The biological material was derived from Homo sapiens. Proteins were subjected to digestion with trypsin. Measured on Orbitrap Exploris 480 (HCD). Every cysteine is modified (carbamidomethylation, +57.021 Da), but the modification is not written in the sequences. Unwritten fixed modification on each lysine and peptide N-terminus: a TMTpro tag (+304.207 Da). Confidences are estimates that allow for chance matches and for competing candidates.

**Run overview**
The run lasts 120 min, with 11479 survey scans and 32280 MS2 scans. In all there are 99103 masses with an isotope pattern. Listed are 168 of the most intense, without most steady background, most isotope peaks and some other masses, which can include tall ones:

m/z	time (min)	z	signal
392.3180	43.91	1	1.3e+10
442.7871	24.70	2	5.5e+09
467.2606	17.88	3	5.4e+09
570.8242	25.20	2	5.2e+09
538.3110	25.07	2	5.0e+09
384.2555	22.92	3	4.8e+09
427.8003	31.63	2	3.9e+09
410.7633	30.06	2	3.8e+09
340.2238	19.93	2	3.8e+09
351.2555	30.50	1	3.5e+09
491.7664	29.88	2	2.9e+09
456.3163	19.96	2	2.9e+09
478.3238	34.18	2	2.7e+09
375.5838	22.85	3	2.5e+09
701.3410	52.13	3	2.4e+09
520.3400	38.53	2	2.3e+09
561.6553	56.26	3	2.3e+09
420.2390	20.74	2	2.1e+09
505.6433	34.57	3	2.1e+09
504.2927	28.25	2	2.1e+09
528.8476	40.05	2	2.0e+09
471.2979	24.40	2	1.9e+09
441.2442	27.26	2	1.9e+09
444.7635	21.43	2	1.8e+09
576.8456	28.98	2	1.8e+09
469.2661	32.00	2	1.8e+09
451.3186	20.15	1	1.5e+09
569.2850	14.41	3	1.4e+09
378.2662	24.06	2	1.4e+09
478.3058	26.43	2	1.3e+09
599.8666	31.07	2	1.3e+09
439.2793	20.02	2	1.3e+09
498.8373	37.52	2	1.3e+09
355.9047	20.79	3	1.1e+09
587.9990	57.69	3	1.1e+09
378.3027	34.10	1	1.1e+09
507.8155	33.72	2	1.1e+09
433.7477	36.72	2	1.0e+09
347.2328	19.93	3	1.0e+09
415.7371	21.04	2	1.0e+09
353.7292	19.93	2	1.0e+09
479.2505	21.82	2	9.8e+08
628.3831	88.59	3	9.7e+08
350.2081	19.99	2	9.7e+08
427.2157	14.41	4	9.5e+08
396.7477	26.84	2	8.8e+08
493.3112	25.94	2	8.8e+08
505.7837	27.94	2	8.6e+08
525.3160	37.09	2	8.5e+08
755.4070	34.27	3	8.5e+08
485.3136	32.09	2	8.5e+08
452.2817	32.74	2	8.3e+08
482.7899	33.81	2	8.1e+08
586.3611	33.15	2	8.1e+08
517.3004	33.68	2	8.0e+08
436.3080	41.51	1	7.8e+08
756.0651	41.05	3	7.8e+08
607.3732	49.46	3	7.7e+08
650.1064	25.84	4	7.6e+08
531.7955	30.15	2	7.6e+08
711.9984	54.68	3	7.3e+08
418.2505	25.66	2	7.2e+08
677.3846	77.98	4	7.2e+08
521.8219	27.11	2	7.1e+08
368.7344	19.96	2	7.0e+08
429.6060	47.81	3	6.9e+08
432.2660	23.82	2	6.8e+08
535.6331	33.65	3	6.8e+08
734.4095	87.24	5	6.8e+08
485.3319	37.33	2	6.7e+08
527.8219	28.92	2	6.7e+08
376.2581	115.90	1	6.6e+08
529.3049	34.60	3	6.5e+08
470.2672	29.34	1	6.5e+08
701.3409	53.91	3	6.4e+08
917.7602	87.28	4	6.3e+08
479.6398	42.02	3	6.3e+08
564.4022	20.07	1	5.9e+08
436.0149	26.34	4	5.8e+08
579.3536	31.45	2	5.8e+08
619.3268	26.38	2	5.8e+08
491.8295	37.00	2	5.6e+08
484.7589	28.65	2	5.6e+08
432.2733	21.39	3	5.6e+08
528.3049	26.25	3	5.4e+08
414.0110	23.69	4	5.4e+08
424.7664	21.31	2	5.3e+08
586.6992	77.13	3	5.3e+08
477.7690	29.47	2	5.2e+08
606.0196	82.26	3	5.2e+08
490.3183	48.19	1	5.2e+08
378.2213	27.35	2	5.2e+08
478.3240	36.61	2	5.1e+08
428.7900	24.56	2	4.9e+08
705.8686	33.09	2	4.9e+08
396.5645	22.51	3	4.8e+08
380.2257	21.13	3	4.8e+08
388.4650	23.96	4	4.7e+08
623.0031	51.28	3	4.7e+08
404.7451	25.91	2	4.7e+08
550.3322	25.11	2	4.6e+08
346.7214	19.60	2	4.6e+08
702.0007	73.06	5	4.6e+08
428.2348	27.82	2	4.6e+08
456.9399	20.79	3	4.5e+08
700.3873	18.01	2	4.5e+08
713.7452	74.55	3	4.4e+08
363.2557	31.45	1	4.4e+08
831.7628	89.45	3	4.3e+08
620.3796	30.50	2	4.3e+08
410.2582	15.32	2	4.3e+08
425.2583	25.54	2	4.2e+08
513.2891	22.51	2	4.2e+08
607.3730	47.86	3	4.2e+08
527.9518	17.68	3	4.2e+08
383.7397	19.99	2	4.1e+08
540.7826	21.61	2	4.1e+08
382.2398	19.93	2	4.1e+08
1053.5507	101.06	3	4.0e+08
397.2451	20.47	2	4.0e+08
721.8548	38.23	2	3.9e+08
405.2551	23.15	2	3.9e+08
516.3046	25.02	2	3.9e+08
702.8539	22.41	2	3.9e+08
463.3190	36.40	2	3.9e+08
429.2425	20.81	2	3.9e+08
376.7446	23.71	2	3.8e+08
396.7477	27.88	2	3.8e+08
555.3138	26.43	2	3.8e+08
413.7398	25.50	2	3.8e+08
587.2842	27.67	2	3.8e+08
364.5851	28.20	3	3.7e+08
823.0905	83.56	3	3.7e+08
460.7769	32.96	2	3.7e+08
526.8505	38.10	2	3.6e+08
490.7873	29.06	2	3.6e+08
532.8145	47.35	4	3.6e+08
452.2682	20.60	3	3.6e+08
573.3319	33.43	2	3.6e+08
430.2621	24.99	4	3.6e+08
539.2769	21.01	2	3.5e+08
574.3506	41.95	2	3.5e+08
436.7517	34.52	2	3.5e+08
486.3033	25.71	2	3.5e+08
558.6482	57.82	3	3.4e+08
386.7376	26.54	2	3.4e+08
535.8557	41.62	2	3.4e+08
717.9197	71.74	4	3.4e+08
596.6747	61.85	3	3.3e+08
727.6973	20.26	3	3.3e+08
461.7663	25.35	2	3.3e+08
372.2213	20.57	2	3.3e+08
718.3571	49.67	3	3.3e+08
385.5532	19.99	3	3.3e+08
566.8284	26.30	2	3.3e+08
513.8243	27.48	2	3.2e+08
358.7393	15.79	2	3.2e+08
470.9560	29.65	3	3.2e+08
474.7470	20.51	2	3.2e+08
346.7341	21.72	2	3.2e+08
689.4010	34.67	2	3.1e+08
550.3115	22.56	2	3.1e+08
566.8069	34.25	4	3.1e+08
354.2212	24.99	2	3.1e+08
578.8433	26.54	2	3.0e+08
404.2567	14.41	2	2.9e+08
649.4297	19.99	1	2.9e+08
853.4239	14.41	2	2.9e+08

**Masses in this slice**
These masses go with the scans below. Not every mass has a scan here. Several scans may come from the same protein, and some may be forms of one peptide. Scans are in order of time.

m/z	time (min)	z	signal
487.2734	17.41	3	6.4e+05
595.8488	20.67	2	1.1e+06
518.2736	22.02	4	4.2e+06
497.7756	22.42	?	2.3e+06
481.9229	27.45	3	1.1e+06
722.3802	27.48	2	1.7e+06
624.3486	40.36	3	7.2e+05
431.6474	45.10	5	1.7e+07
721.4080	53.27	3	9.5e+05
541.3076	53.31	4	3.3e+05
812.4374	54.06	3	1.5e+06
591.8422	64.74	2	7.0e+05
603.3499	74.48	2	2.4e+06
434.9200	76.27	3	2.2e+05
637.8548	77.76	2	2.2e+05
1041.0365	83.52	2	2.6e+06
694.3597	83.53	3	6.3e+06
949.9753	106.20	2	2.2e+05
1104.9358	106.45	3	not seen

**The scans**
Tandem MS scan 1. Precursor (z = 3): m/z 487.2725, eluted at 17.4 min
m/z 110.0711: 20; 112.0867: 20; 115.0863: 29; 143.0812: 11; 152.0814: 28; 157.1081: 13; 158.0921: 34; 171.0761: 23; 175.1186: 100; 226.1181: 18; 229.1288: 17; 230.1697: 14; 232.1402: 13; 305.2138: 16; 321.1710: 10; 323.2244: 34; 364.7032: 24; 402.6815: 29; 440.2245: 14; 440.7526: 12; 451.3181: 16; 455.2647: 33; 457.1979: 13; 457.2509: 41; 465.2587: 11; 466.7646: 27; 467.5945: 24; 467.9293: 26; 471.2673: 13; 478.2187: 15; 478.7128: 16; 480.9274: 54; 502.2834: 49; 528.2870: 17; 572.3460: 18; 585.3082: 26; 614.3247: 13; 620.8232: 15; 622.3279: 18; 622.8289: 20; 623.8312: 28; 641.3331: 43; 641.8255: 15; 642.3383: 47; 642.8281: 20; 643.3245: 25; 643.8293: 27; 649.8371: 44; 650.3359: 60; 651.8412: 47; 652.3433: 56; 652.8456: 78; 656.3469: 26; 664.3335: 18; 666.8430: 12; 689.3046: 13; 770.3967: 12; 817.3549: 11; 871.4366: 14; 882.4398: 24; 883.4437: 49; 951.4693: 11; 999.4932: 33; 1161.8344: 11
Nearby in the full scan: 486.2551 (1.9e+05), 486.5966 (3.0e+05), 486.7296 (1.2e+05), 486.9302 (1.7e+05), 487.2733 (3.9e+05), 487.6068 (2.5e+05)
Peaks accounted for: 112.0867: imm(R-NH3); 157.1081: y_1-H2O; 158.0921: y_1-NH3; 175.1186: y_1; 226.1181: internal GAP; 229.1288: y_4(2+); 232.1402: y_2; 305.2138: intact tag; 440.2245: y_4-NH3; 457.2509: y_4; 466.7646: b_7(2+); 502.2834: b_8(2+); 528.2870: y_5; 572.3460: b_3-NH3; 585.3082: y_6; 656.3469: y_7; 871.4366: y_9; 999.4932: y_11
Peptide candidates:
1. RGASQAGAPQGR 99%
From: Gelsolin (GSN, P06396)

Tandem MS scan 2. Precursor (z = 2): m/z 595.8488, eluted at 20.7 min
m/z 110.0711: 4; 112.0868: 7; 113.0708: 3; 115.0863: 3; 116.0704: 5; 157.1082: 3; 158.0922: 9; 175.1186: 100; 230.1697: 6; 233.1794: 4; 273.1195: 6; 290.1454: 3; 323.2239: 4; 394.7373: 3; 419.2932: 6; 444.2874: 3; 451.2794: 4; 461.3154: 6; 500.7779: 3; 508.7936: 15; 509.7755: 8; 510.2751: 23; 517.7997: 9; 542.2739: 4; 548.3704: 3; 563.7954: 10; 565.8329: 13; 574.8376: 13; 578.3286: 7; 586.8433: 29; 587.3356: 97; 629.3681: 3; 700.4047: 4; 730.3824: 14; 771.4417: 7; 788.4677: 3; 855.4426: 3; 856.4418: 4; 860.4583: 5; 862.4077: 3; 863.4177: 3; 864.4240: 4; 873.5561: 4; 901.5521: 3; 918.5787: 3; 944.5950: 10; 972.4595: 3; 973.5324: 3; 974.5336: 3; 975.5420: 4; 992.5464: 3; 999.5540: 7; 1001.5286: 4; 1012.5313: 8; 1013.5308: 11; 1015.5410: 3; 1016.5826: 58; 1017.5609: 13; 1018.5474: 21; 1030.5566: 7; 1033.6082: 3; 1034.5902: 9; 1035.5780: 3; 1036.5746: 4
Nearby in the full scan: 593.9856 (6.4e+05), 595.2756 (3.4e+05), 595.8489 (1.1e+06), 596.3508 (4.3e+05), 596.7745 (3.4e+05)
Peaks accounted for: 112.0868: imm(R-NH3); 157.1082: y_1-H2O; 158.0922: y_1-NH3; 175.1186: y_1; 273.1195: y_2-NH3; 290.1454: y_2; 394.7373: b_5(2+); 451.2794: b_6(2+); 461.3154: b_1; 508.7936: b_7(2+); 586.8433: precursor-H2O(2+); 587.3356: precursor-NH3(2+); 629.3681: b_3-NH3; 700.4047: b_4-NH3; 730.3824: y_7; 771.4417: b_5-NH3; 788.4677: b_5; 873.5561: a_6; 901.5521: b_6; 999.5540: b_7-NH3; 1016.5826: b_7
Peptide candidates:
1. RGQAALDR 80%
From: Large ribosomal subunit protein uL13 (RPL13A, P40429), if the peptide is right

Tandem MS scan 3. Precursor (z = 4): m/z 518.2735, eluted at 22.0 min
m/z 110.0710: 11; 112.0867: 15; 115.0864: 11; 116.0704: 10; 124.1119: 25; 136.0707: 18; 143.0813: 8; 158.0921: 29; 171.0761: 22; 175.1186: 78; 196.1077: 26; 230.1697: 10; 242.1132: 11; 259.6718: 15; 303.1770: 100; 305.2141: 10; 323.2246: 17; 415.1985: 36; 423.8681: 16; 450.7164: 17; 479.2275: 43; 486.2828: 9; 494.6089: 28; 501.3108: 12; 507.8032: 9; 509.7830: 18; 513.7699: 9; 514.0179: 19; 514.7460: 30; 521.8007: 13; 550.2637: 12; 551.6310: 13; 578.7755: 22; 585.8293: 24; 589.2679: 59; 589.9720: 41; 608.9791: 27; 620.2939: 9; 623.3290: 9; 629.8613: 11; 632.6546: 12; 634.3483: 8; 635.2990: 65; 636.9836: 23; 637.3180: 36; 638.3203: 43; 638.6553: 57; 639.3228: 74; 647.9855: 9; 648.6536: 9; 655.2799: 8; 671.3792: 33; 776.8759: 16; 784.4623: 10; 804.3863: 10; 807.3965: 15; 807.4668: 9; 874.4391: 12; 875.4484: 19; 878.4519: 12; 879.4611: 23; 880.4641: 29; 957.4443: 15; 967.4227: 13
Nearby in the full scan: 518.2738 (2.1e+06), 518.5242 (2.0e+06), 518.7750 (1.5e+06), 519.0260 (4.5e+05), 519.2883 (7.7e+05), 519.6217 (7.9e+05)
Peaks accounted for: -
Peptide candidates: no confident match

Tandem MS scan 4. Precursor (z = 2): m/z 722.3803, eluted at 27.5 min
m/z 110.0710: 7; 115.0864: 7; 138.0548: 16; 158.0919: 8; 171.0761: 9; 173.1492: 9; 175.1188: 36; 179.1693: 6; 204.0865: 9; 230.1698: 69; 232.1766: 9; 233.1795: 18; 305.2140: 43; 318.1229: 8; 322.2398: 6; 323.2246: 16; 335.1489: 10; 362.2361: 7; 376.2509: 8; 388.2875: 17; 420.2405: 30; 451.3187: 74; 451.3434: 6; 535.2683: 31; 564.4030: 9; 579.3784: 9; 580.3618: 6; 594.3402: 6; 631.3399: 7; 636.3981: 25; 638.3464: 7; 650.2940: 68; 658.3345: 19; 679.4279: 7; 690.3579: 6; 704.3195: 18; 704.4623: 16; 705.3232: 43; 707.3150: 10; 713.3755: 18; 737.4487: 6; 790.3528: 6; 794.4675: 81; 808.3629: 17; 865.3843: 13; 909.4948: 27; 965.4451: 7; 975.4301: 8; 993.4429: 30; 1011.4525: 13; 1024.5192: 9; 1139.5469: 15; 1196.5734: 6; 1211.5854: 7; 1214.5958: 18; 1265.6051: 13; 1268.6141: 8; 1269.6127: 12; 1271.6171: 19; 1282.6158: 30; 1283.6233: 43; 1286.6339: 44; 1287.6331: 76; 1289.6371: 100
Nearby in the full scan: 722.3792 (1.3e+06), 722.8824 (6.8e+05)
Peaks accounted for: 305.2140: intact tag; 420.2405: b_1; 451.3187: y_1; 535.2683: b_2; 579.3784: y_2; 636.3981: y_3; 650.2940: b_3; 707.3150: b_4; 713.3755: precursor-H2O(2+); 737.4487: y_4; 790.3528: b_5-H2O; 794.4675: y_5; 808.3629: b_5; 865.3843: b_6; 909.4948: y_6; 965.4451: a_7; 975.4301: b_7-H2O; 993.4429: b_7; 1024.5192: y_7
Peptide candidates:
1. DDDGTGQK 99%
From: Gelsolin (GSN, P06396)

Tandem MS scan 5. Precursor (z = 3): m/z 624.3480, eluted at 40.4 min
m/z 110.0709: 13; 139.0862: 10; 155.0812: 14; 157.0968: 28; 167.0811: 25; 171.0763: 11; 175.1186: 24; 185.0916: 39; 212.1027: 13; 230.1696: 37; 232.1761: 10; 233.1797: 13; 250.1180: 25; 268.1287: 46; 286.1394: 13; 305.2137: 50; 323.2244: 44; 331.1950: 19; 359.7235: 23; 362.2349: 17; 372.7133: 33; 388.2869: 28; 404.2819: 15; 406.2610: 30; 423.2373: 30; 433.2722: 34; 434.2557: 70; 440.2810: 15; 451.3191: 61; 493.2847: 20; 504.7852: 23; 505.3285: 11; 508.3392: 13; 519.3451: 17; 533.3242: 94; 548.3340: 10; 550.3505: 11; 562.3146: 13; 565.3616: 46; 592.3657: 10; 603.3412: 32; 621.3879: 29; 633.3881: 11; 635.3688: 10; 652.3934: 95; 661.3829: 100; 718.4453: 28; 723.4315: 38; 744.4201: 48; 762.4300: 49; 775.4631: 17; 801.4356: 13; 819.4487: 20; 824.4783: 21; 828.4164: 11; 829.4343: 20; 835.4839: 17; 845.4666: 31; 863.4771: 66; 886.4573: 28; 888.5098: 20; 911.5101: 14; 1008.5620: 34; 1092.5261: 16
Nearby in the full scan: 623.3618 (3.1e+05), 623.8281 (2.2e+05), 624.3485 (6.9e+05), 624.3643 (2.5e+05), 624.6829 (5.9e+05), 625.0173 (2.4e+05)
Peaks accounted for: 157.0968: internal PS-CO; 167.0811: internal PS-H2O; 185.0916: internal PS; 268.1287: internal TPS-H2O; 286.1394: internal TPS; 305.2137: intact tag; 406.2610: a_1; 434.2557: b_1; 451.3191: y_1; 504.7852: y_7(2+); 505.3285: a_2; 533.3242: b_2; 548.3340: y_2-NH3; 565.3616: y_2; 633.3881: a_3; 635.3688: y_3-NH3; 652.3934: y_3; 661.3829: b_3; 723.4315: y_4; 744.4201: b_4-H2O; 762.4300: b_4; 824.4783: y_5; 835.4839: a_5; 845.4666: b_5-H2O; 863.4771: b_5; 911.5101: y_6; 1008.5620: y_7
Peptide candidates:
1. EVQTTPSTASNK 99%
From: Lysophosphatidylcholine acyltransferase 2 (LPCAT2, Q7L5N7)

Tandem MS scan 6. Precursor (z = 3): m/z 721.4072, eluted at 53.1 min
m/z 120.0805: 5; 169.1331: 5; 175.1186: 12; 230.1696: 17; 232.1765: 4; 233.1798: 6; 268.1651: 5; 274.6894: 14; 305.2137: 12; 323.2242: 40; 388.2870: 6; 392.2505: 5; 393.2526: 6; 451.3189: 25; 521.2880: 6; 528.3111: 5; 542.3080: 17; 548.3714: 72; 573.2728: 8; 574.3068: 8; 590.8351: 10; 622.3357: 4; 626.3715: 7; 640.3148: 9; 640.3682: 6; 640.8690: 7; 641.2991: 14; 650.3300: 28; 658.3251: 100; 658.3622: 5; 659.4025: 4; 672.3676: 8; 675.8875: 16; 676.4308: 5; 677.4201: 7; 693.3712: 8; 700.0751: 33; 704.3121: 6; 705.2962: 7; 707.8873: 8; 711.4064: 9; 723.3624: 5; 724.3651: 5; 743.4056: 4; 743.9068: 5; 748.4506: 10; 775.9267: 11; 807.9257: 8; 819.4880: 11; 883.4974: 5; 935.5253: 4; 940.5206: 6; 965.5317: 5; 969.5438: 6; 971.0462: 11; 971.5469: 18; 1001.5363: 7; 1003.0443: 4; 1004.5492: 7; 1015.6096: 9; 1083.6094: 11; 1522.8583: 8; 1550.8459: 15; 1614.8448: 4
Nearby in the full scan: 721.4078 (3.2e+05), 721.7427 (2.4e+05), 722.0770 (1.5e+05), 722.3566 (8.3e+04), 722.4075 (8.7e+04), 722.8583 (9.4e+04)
Peaks accounted for: 268.1651: internal PVA; 274.6894: y_2(2+); 305.2137: intact tag; 451.3189: y_1; 548.3714: y_2; 574.3068: b_7(2+); 659.4025: y_3-H2O; 672.3676: b_9(2+); 677.4201: y_3; 700.0751: precursor-CH4SO(3+); 707.8873: b_10(2+); 743.4056: b_11(2+); 743.9068: b_11(2+)+i; 748.4506: y_4; 807.9257: b_12(2+); 819.4880: y_5; 1001.5363: b_6-NH3; 1015.6096: y_7; 1083.6094: b_7-CH4SO; 1550.8459: b_12-CH4SO; 1614.8448: b_12
Peptide candidates:
1. M[+15.9949]LREPAEPVAAEPK 90%
From: PDZ and LIM domain protein 4 (PDLIM4, P50479)

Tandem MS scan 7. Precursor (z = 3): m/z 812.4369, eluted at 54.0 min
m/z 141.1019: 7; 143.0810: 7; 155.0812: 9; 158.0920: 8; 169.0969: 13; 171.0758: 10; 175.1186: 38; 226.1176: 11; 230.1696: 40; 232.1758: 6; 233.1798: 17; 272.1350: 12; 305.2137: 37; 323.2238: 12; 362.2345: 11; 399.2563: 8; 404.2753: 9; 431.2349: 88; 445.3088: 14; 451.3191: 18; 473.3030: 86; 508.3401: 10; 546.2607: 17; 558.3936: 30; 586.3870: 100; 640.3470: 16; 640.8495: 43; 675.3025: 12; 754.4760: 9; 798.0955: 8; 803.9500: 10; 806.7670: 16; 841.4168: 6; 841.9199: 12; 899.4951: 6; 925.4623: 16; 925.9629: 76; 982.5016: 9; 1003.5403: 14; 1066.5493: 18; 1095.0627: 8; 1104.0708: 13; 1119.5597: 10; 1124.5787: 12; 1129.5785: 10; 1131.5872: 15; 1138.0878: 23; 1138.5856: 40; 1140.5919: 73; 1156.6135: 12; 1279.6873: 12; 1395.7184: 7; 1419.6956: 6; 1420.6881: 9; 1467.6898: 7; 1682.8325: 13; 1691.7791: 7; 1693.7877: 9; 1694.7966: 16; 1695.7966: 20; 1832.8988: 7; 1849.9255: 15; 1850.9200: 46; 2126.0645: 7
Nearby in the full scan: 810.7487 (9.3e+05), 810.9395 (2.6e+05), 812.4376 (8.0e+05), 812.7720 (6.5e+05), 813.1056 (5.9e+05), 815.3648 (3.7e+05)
Peaks accounted for: 141.1019: internal PA-CO; 143.0810: internal AA; 158.0920: y_1-NH3; 169.0969: internal PA; 175.1186: y_1; 226.1176: internal PAG; 272.1350: y_2-NH3; 305.2137: intact tag; 431.2349: y_4; 445.3088: a_2; 473.3030: b_2; 546.2607: y_5; 558.3936: a_3; 586.3870: b_3; 640.3470: y_9(2+); 675.3025: y_6; 754.4760: b_5; 806.7670: precursor-NH3(3+); 841.4168: y_13(2+); 841.9199: y_13(2+)+i; 925.4623: y_15(2+); 1156.6135: b_9; 1279.6873: y_9; 1832.8988: y_15-NH3; 1849.9255: y_15
Peptide candidates:
1. PALPAGTEDTAKEDAANR 90%
From: Gelsolin (GSN, P06396)

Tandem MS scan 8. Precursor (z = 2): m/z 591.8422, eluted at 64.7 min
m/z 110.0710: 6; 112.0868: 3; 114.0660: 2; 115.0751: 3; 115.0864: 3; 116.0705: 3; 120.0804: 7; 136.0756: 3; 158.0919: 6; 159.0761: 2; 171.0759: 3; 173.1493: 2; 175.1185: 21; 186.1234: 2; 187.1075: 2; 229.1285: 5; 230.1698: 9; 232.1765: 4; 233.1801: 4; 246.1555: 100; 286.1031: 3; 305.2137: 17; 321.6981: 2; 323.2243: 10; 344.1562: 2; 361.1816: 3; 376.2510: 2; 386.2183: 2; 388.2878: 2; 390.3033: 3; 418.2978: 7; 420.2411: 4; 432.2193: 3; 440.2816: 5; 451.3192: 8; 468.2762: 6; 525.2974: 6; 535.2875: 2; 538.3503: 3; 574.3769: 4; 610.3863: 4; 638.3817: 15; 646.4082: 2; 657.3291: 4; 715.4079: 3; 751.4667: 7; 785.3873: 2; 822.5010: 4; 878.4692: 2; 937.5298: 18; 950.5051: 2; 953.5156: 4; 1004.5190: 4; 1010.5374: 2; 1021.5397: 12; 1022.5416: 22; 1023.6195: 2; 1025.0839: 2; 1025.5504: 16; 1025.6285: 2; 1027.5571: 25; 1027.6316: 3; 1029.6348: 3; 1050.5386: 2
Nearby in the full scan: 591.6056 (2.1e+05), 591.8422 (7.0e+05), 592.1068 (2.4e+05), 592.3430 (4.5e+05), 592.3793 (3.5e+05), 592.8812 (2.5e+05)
Peaks accounted for: 112.0868: imm(R-NH3); 136.0756: imm(Y); 158.0919: y_1-NH3; 175.1185: y_1; 229.1285: y_2-NH3; 246.1555: y_2; 305.2137: intact tag; 344.1562: y_3-NH3; 361.1816: y_3; 432.2193: y_4; 440.2816: a_1; 468.2762: b_1; 525.2974: b_2; 610.3863: a_3; 638.3817: b_3; 715.4079: y_7; 751.4667: b_4; 822.5010: b_5; 937.5298: b_6
Peptide candidates:
1. YGILADAR 99%
From: Fermitin family homolog 3 (FERMT3, Q86UX7)

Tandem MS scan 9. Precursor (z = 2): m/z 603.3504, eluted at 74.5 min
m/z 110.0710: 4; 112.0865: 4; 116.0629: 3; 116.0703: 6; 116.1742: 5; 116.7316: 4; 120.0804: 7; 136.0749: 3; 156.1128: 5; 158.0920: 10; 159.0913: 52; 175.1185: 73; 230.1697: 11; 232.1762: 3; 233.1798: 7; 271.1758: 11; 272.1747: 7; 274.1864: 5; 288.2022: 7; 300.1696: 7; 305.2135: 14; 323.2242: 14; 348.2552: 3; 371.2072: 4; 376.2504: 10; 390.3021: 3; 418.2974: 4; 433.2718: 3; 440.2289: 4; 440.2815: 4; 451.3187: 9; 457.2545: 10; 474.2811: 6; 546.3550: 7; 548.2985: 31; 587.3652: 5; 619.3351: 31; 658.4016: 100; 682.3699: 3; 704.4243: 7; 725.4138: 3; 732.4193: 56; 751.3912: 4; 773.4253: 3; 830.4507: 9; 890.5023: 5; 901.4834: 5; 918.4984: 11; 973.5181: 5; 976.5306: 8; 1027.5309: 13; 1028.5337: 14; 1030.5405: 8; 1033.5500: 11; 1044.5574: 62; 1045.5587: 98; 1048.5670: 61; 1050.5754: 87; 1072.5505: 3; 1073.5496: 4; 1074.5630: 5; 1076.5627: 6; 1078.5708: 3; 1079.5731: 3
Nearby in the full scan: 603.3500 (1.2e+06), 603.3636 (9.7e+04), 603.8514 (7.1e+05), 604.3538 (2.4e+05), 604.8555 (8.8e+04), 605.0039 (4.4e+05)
Peaks accounted for: 112.0865: imm(R-NH3); 158.0920: y_1-NH3; 159.0913: imm(W); 175.1185: y_1; 271.1758: y_2-NH3; 272.1747: internal LW-CO; 288.2022: y_2; 300.1696: internal LW; 305.2135: intact tag; 348.2552: a_1; 371.2072: internal ALW; 376.2504: b_1; 433.2718: b_2; 457.2545: y_3-NH3; 474.2811: y_3; 548.2985: b_3; 587.3652: y_4; 619.3351: b_4; 658.4016: y_5; 704.4243: a_5; 732.4193: b_5; 773.4253: y_6; 830.4507: y_7; 890.5023: a_6; 918.4984: b_6
Peptide candidates:
1. AGDALWLR 99%
From: Fermitin family homolog 3 (FERMT3, Q86UX7)

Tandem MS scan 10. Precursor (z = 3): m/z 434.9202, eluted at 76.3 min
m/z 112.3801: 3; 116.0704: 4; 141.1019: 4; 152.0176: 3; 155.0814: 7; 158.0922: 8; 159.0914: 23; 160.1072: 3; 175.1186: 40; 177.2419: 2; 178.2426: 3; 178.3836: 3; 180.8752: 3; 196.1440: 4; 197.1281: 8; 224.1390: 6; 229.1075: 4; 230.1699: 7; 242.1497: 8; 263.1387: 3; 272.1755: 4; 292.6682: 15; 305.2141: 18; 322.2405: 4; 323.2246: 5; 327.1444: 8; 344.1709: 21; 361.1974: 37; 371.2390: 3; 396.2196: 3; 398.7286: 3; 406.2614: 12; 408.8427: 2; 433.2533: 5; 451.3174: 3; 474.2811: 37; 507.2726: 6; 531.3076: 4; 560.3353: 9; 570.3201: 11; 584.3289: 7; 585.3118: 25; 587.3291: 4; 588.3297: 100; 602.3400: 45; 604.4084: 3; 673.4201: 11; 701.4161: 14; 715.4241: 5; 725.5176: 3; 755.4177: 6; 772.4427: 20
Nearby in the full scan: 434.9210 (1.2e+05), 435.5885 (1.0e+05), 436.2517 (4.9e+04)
Peaks accounted for: 155.0814: internal PG; 158.0922: y_1-NH3; 159.0914: imm(W); 175.1186: y_1; 242.1497: internal LQ; 305.2141: intact tag; 344.1709: y_2-NH3; 361.1974: y_2; 406.2614: a_1; 474.2811: y_3; 531.3076: b_2; 560.3353: a_3; 570.3201: b_3-H2O; 584.3289: y_4-H2O; 585.3118: y_4-NH3; 588.3297: b_3; 602.3400: y_4; 673.4201: a_4; 701.4161: b_4; 715.4241: y_5; 755.4177: y_6-NH3; 772.4427: y_6
Peptide candidates:
1. EPGLQIWR 99%
From: Gelsolin (GSN, P06396)

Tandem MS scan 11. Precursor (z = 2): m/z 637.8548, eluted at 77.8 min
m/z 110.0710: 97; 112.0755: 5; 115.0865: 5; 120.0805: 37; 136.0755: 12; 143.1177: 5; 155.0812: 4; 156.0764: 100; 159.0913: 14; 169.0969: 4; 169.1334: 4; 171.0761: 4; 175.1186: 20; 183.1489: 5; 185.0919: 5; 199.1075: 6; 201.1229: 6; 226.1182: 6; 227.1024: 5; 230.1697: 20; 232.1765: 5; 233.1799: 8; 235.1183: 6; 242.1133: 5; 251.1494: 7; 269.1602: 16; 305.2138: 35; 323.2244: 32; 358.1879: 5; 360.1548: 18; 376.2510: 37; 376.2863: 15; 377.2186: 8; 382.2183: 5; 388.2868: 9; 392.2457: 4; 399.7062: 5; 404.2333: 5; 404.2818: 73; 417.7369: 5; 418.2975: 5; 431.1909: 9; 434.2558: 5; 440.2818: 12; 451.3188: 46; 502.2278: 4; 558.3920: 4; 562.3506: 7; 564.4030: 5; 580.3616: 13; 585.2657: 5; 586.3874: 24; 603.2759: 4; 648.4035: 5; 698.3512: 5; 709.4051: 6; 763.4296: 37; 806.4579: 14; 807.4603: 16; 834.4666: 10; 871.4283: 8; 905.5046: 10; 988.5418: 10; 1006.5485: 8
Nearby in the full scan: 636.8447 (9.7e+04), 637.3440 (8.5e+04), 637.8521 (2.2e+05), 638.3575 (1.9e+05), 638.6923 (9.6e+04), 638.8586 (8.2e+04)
Peaks accounted for: 110.0710: imm(H); 120.0805: imm(F); 156.0764: y_1; 251.1494: y_2-H2O; 269.1602: y_2; 305.2138: intact tag; 360.1548: internal PFD; 376.2863: a_1; 404.2818: b_1; 431.1909: internal PFDA; 502.2278: internal PFDAA; 603.2759: internal PFDAAT; 648.4035: b_3; 763.4296: b_4; 834.4666: b_5; 871.4283: y_8; 905.5046: b_6; 988.5418: b_7-H2O; 1006.5485: b_7
Peptide candidates:
1. VPFDAATLH 99%
From: Gelsolin (GSN, P06396)

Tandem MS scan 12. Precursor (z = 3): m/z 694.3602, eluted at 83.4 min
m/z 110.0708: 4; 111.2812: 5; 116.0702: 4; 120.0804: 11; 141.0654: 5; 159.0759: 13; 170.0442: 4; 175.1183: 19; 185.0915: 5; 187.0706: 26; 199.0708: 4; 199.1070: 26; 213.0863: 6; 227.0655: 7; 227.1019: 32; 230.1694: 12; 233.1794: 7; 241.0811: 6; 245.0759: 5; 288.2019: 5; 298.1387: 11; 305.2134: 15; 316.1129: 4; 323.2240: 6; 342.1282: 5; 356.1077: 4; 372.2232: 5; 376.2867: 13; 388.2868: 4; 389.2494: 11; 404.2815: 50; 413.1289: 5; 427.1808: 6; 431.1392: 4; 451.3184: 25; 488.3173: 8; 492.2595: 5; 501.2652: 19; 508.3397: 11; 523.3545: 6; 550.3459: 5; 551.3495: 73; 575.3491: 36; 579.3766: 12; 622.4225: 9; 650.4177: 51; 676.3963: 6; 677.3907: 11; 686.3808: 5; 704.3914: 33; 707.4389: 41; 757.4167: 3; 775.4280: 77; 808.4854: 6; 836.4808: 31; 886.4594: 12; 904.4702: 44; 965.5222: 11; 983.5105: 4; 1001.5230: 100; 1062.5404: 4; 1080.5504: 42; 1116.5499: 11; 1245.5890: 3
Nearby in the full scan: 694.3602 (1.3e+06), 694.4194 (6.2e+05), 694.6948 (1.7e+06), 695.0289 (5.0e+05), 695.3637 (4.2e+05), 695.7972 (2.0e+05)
Peaks accounted for: 120.0804: imm(F); 159.0759: internal GE-CO; 175.1183: y_1; 185.0915: internal DP-CO; 187.0706: internal GE; 199.1070: internal PE-CO; 213.0863: internal DP; 227.0655: internal ED-H2O; 227.1019: internal PE; 245.0759: internal ED; 288.2019: y_2; 298.1387: internal PEA; 305.2134: intact tag; 316.1129: internal GEE; 342.1282: internal EDP; 372.2232: y_3-NH3; 376.2867: a_1; 389.2494: y_3; 404.2815: b_1; 427.1808: internal PEAE; 431.1392: internal GEED; 488.3173: y_4; 492.2595: y_9-H2O(2+); 501.2652: y_9(2+); 523.3545: a_2; 551.3495: b_2; 575.3491: y_5; 622.4225: a_3; 650.4177: b_3; 686.3808: y_6-H2O; 704.3914: y_6; 707.4389: b_4; 757.4167: y_7-H2O; 775.4280: y_7; 808.4854: a_5; 836.4808: b_5; 886.4594: y_8-H2O; 904.4702: y_8; 965.5222: b_6; 983.5105: y_9-H2O; 1001.5230: y_9; 1062.5404: b_7-H2O; 1080.5504: b_7; 1116.5499: y_10; 1245.5890: y_11
Peptide candidates:
1. VFVGEEDPEAESVTLR 99%
From: Fermitin family homolog 3 (FERMT3, Q86UX7)

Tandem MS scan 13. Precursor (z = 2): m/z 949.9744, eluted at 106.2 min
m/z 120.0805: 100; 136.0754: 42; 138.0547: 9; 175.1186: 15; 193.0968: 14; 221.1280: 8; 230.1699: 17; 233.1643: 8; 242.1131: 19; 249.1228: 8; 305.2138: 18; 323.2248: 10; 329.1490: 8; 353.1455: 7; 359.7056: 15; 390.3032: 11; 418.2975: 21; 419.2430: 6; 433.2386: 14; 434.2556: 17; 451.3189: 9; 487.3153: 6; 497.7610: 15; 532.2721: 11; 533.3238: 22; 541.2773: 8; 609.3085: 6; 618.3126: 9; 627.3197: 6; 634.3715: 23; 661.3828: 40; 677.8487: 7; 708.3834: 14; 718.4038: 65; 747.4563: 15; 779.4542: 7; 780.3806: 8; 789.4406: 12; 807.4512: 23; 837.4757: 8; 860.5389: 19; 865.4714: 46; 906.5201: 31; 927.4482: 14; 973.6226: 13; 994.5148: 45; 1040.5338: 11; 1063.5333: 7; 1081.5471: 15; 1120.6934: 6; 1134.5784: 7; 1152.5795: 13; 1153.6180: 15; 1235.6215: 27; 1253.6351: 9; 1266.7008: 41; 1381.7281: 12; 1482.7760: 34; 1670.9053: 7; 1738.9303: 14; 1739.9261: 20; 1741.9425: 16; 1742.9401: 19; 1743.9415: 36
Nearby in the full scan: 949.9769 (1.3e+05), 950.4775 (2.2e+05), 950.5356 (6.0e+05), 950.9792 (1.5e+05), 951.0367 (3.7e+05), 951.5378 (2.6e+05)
Peaks accounted for: 120.0805: imm(F); 136.0754: imm(Y); 305.2138: intact tag; 329.1490: y_2; 434.2556: b_1; 533.3238: b_2; 661.3828: b_3; 718.4038: b_4; 837.4757: a_5; 865.4714: b_5; 994.5148: b_6; 1063.5333: b_7-H2O; 1081.5471: b_7; 1134.5784: b_8-H2O; 1152.5795: b_8; 1235.6215: b_9-H2O; 1253.6351: b_9
Peptide candidates:
1. EVQGFESATFLGYF 99%
From: Gelsolin (GSN, P06396)

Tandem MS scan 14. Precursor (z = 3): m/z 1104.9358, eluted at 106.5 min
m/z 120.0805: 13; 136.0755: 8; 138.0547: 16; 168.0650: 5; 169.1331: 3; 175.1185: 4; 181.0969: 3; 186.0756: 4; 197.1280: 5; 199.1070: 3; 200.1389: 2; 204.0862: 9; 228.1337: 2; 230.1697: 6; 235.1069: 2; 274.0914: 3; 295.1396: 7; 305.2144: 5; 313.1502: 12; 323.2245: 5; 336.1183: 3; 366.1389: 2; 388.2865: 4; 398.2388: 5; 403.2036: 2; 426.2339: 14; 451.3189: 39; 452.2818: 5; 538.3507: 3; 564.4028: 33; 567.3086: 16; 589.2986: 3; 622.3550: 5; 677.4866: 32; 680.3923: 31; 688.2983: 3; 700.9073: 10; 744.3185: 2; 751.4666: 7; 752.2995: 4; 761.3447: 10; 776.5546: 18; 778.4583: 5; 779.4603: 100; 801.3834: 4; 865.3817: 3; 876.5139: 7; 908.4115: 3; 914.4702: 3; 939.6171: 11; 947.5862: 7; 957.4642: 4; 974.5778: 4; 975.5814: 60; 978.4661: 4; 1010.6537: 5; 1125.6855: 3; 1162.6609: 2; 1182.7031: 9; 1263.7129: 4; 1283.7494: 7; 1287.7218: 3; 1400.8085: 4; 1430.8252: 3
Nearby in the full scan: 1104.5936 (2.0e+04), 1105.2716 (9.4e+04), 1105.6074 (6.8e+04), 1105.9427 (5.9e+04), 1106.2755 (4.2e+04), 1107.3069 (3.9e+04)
Peaks accounted for: 120.0805: imm(F); 136.0755: imm(Y); 169.1331: internal VP-CO; 181.0969: internal PT-H2O; 197.1280: internal VP; 199.1070: internal PT; 200.1389: internal NL-CO; 228.1337: internal NL; 235.1069: internal AY; 295.1396: internal PTN-H2O; 305.2144: intact tag; 313.1502: internal PTN; 336.1183: internal YGD; 426.2339: internal PTNL; 451.3189: y_1; 452.2818: b_1; 564.4028: y_2; 567.3086: b_2; 589.2986: internal PTNLY; 622.3550: internal PVPTNL; 677.4866: y_3; 680.3923: b_3; 751.4666: a_4; 776.5546: y_4; 779.4603: b_4; 876.5139: b_5; 939.6171: y_5; 947.5862: a_6; 975.5814: b_6; 1010.6537: y_6; 1125.6855: y_7; 1182.7031: y_8; 1283.7494: y_9; 1287.7218: b_9; 1400.8085: b_10; 1430.8252: y_10
Peptide candidates:
1. FDLVPVPTNLYGDFFTGDAYVILK 99%
From: Gelsolin (GSN, P06396)

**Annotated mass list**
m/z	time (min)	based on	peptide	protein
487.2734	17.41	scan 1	RGASQAGAPQGR	GSN
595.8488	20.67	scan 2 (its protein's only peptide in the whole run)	RGQAALDR (uncertain)	RPL13A, if the peptide is right (rests on one peptide)
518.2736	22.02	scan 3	unknown	-
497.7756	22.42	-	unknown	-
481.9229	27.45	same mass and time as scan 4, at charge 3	DDDGTGQK	GSN
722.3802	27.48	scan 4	DDDGTGQK	GSN
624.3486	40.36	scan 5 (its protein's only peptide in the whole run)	EVQTTPSTASNK	LPCAT2 (rests on one peptide)
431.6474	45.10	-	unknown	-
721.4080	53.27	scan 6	M[+15.9949]LREPAEPVAAEPK	PDLIM4
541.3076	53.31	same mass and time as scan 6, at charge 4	M[+15.9949]LREPAEPVAAEPK	PDLIM4
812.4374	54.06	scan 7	PALPAGTEDTAKEDAANR	GSN
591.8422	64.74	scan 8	YGILADAR	FERMT3
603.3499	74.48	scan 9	AGDALWLR	FERMT3
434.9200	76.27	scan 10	EPGLQIWR	GSN
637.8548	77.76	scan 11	VPFDAATLH	GSN
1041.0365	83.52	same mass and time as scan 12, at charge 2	VFVGEEDPEAESVTLR	FERMT3
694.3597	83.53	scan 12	VFVGEEDPEAESVTLR	FERMT3
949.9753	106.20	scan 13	EVQGFESATFLGYF	GSN
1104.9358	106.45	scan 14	FDLVPVPTNLYGDFFTGDAYVILK	GSN

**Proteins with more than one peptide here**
- Scans 1, 4, 7, 10, 11, 13 and 14: 7 peptides of Gelsolin (GSN, P06396). These scans cover residues 32-43, 65-72, 76-99, 148-161, 278-295, 420-428 and 440-447 of its 782 residues.
- Scans 8, 9 and 12: 3 peptides of Fermitin family homolog 3 (FERMT3, Q86UX7). These scans cover residues 20-35, 83-90 and 243-250 of its 667 residues.